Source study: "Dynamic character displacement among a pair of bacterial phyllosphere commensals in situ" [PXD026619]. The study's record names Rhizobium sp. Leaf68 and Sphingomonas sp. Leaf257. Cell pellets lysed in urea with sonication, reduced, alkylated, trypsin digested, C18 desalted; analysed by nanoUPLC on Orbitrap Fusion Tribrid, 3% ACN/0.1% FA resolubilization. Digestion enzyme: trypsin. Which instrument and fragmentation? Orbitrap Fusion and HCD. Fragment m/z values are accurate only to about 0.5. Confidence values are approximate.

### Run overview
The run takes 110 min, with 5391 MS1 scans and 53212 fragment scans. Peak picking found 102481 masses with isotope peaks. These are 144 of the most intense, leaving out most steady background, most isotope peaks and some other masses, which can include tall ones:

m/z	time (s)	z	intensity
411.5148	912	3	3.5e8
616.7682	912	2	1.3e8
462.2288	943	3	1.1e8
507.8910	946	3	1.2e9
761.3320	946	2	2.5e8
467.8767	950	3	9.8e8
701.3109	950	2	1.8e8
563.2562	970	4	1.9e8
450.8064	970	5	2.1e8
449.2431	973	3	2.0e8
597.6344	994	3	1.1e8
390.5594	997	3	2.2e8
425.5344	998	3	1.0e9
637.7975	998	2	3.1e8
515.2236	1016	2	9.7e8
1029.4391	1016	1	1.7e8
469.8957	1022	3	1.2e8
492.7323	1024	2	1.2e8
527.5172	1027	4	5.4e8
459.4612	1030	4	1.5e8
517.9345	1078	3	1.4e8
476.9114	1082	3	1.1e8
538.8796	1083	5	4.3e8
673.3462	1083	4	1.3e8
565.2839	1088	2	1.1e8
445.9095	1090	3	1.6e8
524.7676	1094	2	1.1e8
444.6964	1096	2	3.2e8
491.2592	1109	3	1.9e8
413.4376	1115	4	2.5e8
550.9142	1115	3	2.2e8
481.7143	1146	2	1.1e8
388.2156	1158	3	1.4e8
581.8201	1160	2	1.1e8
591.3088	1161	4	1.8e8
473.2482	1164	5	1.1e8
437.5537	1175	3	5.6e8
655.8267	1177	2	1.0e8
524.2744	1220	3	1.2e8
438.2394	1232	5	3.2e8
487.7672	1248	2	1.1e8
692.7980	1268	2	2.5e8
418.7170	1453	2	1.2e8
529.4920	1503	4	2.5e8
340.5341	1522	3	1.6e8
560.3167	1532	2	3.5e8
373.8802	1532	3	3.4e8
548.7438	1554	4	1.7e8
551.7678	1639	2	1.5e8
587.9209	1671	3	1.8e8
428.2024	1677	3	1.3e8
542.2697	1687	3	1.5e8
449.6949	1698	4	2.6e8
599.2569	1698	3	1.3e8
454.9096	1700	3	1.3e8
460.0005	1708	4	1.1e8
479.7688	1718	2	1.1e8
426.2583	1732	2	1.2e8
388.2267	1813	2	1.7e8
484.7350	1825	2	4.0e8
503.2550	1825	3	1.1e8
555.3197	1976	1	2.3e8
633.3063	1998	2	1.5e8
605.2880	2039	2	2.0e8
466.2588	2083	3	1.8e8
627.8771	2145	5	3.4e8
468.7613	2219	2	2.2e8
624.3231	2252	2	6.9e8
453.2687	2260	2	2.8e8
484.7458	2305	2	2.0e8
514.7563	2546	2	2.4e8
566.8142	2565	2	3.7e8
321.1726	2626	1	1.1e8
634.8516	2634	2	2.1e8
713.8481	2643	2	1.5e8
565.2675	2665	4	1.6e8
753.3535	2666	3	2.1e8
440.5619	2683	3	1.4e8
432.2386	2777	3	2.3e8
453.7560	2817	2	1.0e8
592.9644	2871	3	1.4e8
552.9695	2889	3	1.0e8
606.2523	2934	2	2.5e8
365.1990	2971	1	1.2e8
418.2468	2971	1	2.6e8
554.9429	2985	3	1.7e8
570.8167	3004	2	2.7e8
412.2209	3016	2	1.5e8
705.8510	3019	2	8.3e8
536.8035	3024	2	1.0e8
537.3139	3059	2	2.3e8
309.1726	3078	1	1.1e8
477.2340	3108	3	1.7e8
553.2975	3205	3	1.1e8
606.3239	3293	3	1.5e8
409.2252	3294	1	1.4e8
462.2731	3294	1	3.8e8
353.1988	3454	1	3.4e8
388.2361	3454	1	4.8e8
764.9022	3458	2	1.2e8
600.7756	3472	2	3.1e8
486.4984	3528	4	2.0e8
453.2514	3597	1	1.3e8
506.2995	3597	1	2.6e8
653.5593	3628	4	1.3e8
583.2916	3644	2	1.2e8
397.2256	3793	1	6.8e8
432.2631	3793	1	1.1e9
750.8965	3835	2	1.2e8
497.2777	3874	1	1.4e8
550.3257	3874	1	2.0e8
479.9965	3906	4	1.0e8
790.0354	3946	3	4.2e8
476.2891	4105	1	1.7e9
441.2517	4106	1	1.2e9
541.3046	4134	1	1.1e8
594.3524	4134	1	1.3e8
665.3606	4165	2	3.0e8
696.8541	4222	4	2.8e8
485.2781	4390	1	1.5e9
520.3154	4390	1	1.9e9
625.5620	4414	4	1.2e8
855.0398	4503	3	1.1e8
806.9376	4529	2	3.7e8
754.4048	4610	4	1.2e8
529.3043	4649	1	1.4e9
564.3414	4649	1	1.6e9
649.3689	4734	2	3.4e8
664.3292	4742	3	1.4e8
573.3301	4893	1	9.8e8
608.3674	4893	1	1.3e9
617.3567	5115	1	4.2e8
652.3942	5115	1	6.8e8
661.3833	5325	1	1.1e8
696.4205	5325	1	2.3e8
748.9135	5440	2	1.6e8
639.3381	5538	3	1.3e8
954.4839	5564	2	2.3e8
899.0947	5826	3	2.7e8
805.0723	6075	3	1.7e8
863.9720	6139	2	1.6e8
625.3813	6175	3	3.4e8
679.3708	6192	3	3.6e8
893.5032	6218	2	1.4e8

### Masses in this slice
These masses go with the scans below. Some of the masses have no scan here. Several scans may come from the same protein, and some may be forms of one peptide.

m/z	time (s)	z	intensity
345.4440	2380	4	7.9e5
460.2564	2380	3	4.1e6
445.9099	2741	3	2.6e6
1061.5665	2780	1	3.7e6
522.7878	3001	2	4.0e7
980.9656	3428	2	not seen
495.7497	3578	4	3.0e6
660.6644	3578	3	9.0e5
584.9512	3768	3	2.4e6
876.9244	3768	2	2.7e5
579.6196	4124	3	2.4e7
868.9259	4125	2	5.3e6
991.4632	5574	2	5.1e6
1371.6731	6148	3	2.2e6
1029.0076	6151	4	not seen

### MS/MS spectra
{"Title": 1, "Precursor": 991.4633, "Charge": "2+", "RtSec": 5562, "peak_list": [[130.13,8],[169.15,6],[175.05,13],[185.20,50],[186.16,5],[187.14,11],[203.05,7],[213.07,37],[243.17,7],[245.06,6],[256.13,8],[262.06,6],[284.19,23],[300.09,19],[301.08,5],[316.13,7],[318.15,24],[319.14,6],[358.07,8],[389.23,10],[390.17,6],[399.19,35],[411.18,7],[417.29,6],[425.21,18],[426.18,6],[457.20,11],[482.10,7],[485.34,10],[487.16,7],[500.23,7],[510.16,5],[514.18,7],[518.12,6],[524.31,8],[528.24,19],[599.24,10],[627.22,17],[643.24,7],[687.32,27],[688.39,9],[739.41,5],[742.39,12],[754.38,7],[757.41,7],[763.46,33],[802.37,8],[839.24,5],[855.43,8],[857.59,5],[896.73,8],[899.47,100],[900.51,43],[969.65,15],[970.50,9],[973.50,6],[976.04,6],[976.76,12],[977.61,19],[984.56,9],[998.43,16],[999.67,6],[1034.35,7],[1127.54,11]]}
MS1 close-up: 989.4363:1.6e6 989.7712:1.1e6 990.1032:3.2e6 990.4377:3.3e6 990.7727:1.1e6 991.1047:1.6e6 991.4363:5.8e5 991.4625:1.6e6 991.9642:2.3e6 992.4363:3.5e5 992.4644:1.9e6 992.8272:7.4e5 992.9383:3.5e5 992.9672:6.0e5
Leading candidate: VLEDPWDEVPDYVYSR
Match confidence: 99%
Annotated peaks:
m/z 899.47: y7
m/z 185.20: a2
m/z 900.51: y7 M+1
m/z 213.07: b2
m/z 763.46: y12++
m/z 687.32: y5
m/z 425.21: y3
m/z 998.43: y8
m/z 175.05: y1
m/z 1127.54: y9
m/z 457.20: b4
m/z 688.39: y5 M+1
m/z 855.43: b7
m/z 524.31: y4
m/z 802.37: y6
m/z 426.18: y3 M+1
m/z 262.06: y2
m/z 245.06: y2-NH3

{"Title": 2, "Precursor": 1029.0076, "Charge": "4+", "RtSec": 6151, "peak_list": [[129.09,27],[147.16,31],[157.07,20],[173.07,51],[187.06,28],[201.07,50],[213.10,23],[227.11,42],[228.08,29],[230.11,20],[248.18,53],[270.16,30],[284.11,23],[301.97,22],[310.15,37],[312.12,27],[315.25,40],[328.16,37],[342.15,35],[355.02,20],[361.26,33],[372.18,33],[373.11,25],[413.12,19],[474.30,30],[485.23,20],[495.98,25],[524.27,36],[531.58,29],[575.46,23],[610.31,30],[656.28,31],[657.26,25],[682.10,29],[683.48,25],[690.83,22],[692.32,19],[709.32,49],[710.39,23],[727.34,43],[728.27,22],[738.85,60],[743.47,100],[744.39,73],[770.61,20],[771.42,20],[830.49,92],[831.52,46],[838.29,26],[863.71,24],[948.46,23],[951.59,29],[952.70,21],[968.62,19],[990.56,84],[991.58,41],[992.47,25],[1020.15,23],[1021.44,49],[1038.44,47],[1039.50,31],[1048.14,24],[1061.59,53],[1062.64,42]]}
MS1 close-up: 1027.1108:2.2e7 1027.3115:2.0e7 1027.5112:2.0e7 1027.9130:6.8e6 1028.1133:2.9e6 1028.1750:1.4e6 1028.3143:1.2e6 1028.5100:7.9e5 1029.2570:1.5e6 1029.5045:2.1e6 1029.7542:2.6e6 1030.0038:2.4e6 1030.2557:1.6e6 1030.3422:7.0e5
Leading candidate: TVNPEDAPDVPEVITIDFERGDGVALN(deam)GEAC(cam)SPATLLTK at M+1
Match confidence: 85%
Annotated peaks:
m/z 743.47: y7
m/z 830.49: y8
m/z 990.56: y9
m/z 1061.59: y10
m/z 248.18: y2
m/z 173.07: a2
m/z 201.07: b2
m/z 1021.44: b10-NH3
m/z 709.32: b7-H2O
m/z 1038.44: b10
m/z 831.52: y8 M+1
m/z 727.34: b7
m/z 1062.64: y10 M+1
m/z 991.58: y9 M+1
m/z 315.25: b3
m/z 524.27: b5-NH3
m/z 361.26: y3
m/z 147.16: y1
m/z 1039.50: b10 M+1
m/z 656.28: b6
m/z 474.30: y4
m/z 531.58: y10++
m/z 129.09: y1-H2O
m/z 495.98: y9++
m/z 575.46: y5
m/z 710.39: b7-H2O M+1
m/z 728.27: b7 M+1
m/z 230.11: y2-H2O

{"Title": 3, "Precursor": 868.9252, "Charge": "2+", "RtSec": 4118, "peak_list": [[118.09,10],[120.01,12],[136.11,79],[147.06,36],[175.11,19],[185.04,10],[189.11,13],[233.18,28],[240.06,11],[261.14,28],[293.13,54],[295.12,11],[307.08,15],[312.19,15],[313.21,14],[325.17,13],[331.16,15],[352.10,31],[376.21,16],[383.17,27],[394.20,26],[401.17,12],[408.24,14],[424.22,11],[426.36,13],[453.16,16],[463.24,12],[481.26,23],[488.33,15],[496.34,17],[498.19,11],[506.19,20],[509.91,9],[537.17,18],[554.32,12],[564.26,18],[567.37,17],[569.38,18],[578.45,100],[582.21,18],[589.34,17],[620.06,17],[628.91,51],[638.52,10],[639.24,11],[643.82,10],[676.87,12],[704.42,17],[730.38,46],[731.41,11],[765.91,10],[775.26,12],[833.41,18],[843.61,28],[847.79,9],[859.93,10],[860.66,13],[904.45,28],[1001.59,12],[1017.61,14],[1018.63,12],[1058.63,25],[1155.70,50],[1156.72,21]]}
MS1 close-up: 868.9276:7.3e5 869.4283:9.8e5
Leading candidate: GMYETPGGTIYALAHR
Match confidence: 99%
Annotated peaks:
m/z 578.45: y11++
m/z 136.11: Imm-Y
m/z 628.91: y12++
m/z 1155.70: y11
m/z 730.38: y6
m/z 352.10: b3
m/z 843.61: y7
m/z 383.17: y3
m/z 1058.63: y10
m/z 481.26: b4
m/z 1156.72: y11 M+1
m/z 175.11: y1
m/z 564.26: b5-H2O
m/z 582.21: b5
m/z 567.37: y5
m/z 496.34: y4
m/z 453.16: a4
m/z 312.19: y2
m/z 189.11: b2
m/z 775.26: b8-H2O
m/z 1001.59: y9
m/z 554.32: a5
m/z 463.24: b4-H2O
m/z 731.41: y6 M+1
m/z 295.12: y2-NH3
m/z 859.93: precursor-H2O++

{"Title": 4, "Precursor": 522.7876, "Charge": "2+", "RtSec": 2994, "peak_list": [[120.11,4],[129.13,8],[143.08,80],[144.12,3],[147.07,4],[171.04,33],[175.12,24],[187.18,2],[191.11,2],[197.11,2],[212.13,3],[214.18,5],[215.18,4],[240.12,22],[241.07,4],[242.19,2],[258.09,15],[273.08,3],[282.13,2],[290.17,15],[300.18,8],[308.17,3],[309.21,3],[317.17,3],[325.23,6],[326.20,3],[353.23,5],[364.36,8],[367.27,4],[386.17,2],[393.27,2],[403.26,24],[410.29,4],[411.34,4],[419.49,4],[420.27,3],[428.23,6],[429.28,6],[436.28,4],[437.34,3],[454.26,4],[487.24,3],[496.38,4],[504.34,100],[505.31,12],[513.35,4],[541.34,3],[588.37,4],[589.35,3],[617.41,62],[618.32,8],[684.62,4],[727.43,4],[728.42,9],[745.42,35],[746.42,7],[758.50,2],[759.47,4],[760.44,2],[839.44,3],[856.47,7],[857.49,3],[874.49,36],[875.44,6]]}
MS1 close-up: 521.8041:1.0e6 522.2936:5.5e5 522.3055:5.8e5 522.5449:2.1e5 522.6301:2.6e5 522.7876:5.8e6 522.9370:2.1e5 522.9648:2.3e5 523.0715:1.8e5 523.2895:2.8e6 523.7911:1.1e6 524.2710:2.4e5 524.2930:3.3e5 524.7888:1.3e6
Leading candidate: GIEQITLDR
Match confidence: 99%
Annotated peaks:
m/z 504.34: y4
m/z 143.08: a2
m/z 617.41: y5
m/z 874.49: y7
m/z 745.42: y6
m/z 171.04: b2
m/z 403.26: y3
m/z 175.12: y1
m/z 290.17: y2
m/z 505.31: y4 M+1
m/z 728.42: y6-NH3
m/z 300.18: b3
m/z 618.32: y5 M+1
m/z 856.47: y7-H2O
m/z 746.42: y6 M+1
m/z 875.44: y7 M+1
m/z 428.23: b4
m/z 410.29: b4-H2O
m/z 513.35: a5
m/z 309.21: y5++
m/z 541.34: b5
m/z 487.24: y4-NH3
m/z 282.13: b3-H2O

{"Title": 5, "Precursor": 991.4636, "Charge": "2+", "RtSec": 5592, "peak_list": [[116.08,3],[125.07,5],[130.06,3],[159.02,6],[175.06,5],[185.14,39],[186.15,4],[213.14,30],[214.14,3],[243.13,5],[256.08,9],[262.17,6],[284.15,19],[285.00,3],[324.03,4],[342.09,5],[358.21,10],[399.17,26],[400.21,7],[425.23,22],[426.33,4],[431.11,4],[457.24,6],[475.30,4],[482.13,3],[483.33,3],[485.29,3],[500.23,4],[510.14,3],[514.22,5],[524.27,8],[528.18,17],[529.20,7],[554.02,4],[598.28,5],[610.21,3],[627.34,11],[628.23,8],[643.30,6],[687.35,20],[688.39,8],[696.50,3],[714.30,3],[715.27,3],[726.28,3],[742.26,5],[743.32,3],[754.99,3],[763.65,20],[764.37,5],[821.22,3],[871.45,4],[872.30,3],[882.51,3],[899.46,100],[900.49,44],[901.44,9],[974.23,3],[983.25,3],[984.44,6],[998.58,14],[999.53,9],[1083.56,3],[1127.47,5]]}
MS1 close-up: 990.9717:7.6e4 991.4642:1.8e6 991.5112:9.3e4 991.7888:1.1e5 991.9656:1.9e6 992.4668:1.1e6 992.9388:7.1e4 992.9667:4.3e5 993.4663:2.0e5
Same precursor as scan 1 and at about the same time. Shared peaks include that scan's y2, y3, y4, y5, y7, y8, y9 and y12++.
Leading candidate: VLEDPWDEVPDYVYSR
Match confidence: 99%
Annotated peaks:
m/z 899.46: y7
m/z 900.49: y7 M+1
m/z 185.14: a2
m/z 213.14: b2
m/z 425.23: y3
m/z 763.65: y12++
m/z 687.35: y5
m/z 998.58: y8
m/z 999.53: y8 M+1
m/z 524.27: y4
m/z 688.39: y5 M+1
m/z 159.02: Imm-W
m/z 262.17: y2
m/z 457.24: b4
m/z 984.44: b8
m/z 1127.47: y9
m/z 175.06: y1
m/z 342.09: b3
m/z 426.33: y3 M+1
m/z 1083.56: b9
m/z 882.51: y7-NH3

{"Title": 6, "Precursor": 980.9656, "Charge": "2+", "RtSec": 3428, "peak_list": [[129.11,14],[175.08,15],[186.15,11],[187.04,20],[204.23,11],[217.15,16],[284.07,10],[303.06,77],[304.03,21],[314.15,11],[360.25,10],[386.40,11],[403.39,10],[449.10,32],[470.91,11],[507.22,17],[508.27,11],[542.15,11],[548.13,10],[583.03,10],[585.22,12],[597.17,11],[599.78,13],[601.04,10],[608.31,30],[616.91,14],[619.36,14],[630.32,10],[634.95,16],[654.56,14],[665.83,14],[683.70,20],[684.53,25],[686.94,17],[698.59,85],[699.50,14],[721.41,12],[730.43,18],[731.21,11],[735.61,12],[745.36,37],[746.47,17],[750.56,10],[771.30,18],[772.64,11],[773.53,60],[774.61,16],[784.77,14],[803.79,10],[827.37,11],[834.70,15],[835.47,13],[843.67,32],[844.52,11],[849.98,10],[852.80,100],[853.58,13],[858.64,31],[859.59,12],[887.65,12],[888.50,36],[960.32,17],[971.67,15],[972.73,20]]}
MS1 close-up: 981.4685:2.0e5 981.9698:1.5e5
Leading candidate: GEAPFSTDANLLHTSSEGK
Match confidence: 99%
Annotated peaks:
m/z 852.80: y16++
m/z 745.36: y7
m/z 858.64: y8
m/z 608.31: y6
m/z 187.04: b2
m/z 730.43: y14++
m/z 507.22: y5
m/z 686.94: y13++
m/z 746.47: y7 M+1
m/z 129.11: y1-H2O
m/z 859.59: y8 M+1
m/z 204.23: y2
m/z 186.15: y2-H2O

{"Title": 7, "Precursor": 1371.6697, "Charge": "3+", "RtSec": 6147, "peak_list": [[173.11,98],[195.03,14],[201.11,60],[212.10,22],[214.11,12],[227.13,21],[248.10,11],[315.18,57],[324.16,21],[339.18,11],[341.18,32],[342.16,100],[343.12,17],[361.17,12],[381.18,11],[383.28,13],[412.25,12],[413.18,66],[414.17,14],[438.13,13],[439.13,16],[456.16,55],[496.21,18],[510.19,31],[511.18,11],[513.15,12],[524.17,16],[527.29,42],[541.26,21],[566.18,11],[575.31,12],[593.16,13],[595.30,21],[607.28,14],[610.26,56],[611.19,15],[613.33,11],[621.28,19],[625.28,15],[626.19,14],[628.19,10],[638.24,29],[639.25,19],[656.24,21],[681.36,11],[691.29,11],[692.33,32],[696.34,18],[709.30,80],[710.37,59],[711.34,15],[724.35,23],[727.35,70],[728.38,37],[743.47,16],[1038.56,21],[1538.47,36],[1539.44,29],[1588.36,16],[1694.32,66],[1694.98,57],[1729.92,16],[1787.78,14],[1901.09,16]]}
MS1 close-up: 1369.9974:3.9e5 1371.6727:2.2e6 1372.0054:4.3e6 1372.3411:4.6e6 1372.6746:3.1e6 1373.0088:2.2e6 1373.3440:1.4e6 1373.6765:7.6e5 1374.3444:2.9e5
Leading candidate: TVNPEDAPDVPEVITIDFERGDGVALN(deam)GEAC(cam)SPATLLTK at M+1
Match confidence: 85%
Annotated peaks:
m/z 173.11: a2
m/z 709.30: b7-H2O
m/z 727.35: b7
m/z 201.11: b2
m/z 315.18: b3
m/z 728.38: b7 M+1
m/z 638.24: b6-H2O
m/z 1038.56: b10
m/z 656.24: b6
m/z 541.26: b5
m/z 743.47: y7
m/z 524.17: b5-NH3
m/z 361.17: y3
m/z 412.25: b4
m/z 575.31: y5
m/z 248.10: y2

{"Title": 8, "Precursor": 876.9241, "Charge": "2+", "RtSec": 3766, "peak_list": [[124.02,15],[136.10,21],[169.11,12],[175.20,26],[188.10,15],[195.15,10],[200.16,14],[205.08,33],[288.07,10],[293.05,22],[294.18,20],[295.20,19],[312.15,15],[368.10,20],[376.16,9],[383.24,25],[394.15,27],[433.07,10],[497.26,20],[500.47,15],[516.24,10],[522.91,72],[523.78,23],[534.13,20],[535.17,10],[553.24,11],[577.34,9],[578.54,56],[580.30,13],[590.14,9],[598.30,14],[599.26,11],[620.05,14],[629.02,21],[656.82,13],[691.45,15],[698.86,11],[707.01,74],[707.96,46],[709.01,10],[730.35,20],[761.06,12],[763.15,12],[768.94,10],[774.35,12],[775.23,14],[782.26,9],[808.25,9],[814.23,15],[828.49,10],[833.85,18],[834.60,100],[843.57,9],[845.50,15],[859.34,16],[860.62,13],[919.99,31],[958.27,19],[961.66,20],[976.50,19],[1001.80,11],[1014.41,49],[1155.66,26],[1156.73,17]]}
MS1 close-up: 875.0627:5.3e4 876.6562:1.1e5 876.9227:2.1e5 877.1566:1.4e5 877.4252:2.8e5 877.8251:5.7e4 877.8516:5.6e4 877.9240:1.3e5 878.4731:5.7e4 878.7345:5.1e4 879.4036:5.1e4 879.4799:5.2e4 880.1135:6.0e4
Relative to scan 3, this peptide measures about 16.00 Da heavier. Shared peaks include that scan's y1, y2, y3, y6, y7, y11, y11++ and y12++. Moved by the same mass: scan 3's b2 to 205.08, b3 to 368.10, b4 to 497.26, b5 to 598.30.
Leading candidate: GM(ox)YETPGGTIYALAHR
Match confidence: 99%
Annotated peaks:
m/z 578.54: y11++
m/z 205.08: b2
m/z 175.20: y1
m/z 1155.66: y11
m/z 383.24: y3
m/z 136.10: Imm-Y
m/z 629.02: y12++
m/z 368.10: b3
m/z 497.26: b4
m/z 730.35: y6
m/z 1156.73: y11 M+1
m/z 312.15: y2
m/z 598.30: b5
m/z 580.30: b5-H2O
m/z 843.57: y7

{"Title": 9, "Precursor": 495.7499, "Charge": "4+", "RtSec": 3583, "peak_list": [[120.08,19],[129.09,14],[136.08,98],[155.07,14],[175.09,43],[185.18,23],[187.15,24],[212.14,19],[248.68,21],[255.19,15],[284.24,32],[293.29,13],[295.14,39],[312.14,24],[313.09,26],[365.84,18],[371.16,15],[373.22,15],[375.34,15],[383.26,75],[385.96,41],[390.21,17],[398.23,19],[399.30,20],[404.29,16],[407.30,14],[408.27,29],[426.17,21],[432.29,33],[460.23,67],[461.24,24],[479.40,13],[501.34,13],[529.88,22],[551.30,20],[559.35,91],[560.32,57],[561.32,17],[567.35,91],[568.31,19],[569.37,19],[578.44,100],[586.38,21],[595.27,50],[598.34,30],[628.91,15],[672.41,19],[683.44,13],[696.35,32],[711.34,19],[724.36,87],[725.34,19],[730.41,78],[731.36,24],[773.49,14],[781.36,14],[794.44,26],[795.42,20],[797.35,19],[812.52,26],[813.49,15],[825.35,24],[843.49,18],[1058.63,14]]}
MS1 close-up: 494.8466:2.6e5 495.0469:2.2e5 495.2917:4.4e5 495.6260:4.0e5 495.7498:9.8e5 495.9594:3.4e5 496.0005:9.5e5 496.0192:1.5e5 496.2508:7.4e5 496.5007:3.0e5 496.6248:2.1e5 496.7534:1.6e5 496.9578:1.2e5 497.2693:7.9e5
Relative to scan 3, the neutral mass is about 243.13 Da heavier. The peaks in common include that scan's y2, y3, y5, y6, y7, y10, y11++ and y12++. Moved by the same mass: scan 3's b2 to 432.29 (b4 here), b3 to 595.27 (b5 here), b4 to 724.36 (b6 here), b5 to 825.35 (b7 here).
Leading candidate: SRGMYETPGGTIYALAHR
Match confidence: 99%
Annotated peaks:
m/z 578.44: y11++
m/z 136.08: Imm-Y
m/z 567.35: y5
m/z 724.36: b6
m/z 730.41: y6
m/z 383.26: y3
m/z 595.27: b5
m/z 175.09: y1
m/z 385.96: y11+++
m/z 295.14: y2-NH3
m/z 432.29: b4
m/z 696.35: a6
m/z 284.24: y5++ or b3-NH3
m/z 825.35: b7
m/z 731.36: y6 M+1
m/z 312.14: y2
m/z 529.88: y10++
m/z 248.68: y4++
m/z 568.31: y5 M+1
m/z 725.34: b6 M+1
m/z 797.35: a7
m/z 365.84: y6++
m/z 843.49: y7
m/z 628.91: y12++
m/z 1058.63: y10
m/z 501.34: y9++

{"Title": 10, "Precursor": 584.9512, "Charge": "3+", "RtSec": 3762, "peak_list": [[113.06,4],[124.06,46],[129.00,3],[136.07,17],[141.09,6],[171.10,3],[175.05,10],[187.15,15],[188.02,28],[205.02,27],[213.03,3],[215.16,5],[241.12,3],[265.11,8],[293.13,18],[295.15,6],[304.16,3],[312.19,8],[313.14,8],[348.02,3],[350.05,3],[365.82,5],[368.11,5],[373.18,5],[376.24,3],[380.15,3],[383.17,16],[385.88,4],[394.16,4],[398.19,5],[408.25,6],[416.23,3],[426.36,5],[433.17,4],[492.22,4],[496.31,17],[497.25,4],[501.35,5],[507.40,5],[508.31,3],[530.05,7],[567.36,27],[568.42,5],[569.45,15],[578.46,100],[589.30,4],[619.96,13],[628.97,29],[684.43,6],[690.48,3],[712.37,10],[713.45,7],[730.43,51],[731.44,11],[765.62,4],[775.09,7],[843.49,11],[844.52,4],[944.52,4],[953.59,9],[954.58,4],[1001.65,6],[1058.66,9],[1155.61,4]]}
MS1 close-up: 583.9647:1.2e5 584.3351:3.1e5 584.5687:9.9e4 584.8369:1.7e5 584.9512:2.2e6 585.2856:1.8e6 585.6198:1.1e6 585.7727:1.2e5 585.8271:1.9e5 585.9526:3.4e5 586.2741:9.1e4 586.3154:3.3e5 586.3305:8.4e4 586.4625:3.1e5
The same neutral mass as scan 8, in a different charge state and at about the same time. The peaks in common include scan 8's y1, y2, y3, y6, y7, y11, y11++ and y12++.
Leading candidate: GM(ox)YETPGGTIYALAHR
Match confidence: 99%
Annotated peaks:
m/z 578.46: y11++
m/z 730.43: y6
m/z 628.97: y12++
m/z 188.02: b2-NH3
m/z 567.36: y5
m/z 205.02: b2
m/z 136.07: Imm-Y
m/z 496.31: y4
m/z 383.17: y3
m/z 569.45: y11-H2O++
m/z 187.15: b2-H2O
m/z 619.96: y12-H2O++
m/z 843.49: y7
m/z 731.44: y6 M+1
m/z 175.05: y1
m/z 712.37: y6-H2O or b14-H2O++
m/z 1058.66: y10
m/z 312.19: y2
m/z 775.09: y14++
m/z 530.05: y10++
m/z 295.15: y2-NH3
m/z 1001.65: y9
m/z 368.11: b3
m/z 365.82: y6++
m/z 568.42: y5 M+1
m/z 501.35: y9++
m/z 944.52: y8
m/z 844.52: y7 M+1
m/z 1155.61: y11
m/z 350.05: b3-H2O

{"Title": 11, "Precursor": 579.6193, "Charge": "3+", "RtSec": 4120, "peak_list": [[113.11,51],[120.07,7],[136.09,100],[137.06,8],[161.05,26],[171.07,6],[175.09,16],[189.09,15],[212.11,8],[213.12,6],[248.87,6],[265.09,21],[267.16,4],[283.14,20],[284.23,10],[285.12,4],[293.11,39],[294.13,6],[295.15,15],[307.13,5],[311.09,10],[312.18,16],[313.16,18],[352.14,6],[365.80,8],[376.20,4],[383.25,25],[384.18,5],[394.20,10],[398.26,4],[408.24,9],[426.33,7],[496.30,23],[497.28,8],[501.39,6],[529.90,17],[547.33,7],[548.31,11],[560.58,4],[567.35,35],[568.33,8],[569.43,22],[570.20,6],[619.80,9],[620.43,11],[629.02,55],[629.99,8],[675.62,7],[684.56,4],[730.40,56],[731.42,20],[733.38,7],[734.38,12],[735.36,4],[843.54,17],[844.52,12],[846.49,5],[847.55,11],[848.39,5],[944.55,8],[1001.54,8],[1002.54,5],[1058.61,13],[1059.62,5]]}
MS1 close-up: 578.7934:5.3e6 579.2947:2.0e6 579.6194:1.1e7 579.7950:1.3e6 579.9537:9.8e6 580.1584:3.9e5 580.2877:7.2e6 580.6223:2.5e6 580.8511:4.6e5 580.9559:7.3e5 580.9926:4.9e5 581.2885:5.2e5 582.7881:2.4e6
Same neutral mass as scan 3, at another charge and at about the same time. Shared peaks include scan 3's y3, y4, y5, y6, y7, y9, y10 and y12++.
Leading candidate: GMYETPGGTIYALAHR
Match confidence: 99%
Annotated peaks:
m/z 136.09: Imm-Y
m/z 730.40: y6
m/z 629.02: y12++
m/z 567.35: y5
m/z 161.05: a2
m/z 383.25: y3
m/z 496.30: y4
m/z 569.43: y11-H2O++
m/z 731.42: y6 M+1
m/z 843.54: y7
m/z 529.90: y10++
m/z 175.09: y1
m/z 312.18: y2
m/z 295.15: y2-NH3
m/z 189.09: b2
m/z 1058.61: y10
m/z 619.80: y12-H2O++
m/z 1001.54: y9
m/z 365.80: y6++
m/z 497.28: y4 M+1
m/z 568.33: y5 M+1
m/z 944.55: y8
m/z 352.14: b3
m/z 171.07: b2-H2O
m/z 501.39: y9++
m/z 1059.62: y10 M+1
m/z 1002.54: y9 M+1
m/z 384.18: y3 M+1

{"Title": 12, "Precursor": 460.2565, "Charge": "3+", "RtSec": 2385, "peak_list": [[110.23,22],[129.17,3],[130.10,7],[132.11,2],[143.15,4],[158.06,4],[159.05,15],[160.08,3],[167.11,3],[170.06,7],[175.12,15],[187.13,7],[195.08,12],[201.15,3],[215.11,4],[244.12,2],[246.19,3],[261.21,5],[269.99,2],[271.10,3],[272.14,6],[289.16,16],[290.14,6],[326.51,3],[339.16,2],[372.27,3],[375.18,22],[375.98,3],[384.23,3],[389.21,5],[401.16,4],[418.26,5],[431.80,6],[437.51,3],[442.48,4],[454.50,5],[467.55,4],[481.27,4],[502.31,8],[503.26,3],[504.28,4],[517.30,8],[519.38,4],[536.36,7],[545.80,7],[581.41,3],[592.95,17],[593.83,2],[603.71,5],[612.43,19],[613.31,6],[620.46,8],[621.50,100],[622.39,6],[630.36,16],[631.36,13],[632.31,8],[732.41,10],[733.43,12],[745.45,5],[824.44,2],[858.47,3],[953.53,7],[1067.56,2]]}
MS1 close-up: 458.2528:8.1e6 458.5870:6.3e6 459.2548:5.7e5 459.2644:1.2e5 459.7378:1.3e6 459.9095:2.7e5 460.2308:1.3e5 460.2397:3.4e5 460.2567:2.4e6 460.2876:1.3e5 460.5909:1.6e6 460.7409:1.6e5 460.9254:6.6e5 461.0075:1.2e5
Leading candidate: HGIGRLDLVENR
Match confidence: 99%
Annotated peaks:
m/z 621.50: y11++
m/z 375.18: b7++
m/z 612.43: y11-H2O++ or y5-H2O
m/z 592.95: y10++
m/z 630.36: y5
m/z 289.16: y2
m/z 175.12: y1
m/z 195.08: b2
m/z 732.41: b7-NH3
m/z 517.30: y4
m/z 536.36: y9++
m/z 545.80: b10++
m/z 272.14: y2-NH3
m/z 431.80: b8++
m/z 418.26: y3
m/z 745.45: y6
m/z 481.27: b9++
m/z 504.28: b5-NH3
m/z 401.16: y3-NH3
m/z 158.06: y1-NH3
m/z 858.47: y7
m/z 167.11: a2

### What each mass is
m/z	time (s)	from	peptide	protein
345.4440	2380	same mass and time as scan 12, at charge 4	HGIGRLDLVENR	argG
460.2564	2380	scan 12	HGIGRLDLVENR	argG
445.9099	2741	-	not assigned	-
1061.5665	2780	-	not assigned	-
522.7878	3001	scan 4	GIEQITLDR	argG
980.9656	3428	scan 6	GEAPFSTDANLLHTSSEGK	argG
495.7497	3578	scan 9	SRGMYETPGGTIYALAHR	argG
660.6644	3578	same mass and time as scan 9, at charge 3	SRGMYETPGGTIYALAHR	argG
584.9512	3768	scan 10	GM(ox)YETPGGTIYALAHR	argG
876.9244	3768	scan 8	GM(ox)YETPGGTIYALAHR	argG
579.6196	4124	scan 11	GMYETPGGTIYALAHR	argG
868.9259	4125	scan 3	GMYETPGGTIYALAHR	argG
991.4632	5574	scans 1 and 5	VLEDPWDEVPDYVYSR	argG
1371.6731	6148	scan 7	TVNPEDAPDVPEVITIDFERGDGVALN(deam)GEAC(cam)SPATLLTK at M+1	argG
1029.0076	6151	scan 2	TVNPEDAPDVPEVITIDFERGDGVALN(deam)GEAC(cam)SPATLLTK at M+1	argG

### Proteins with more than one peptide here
- Scans 1, 2, 3, 4, 5, 6, 7, 8, 9, 10, 11 and 12: 7 peptides of Argininosuccinate synthase (argG, A0A7Y7UQN2, Sphingomonas sanguinis). These scans cover residues 177-250, 258-269 and 275-301 of its 406 residues.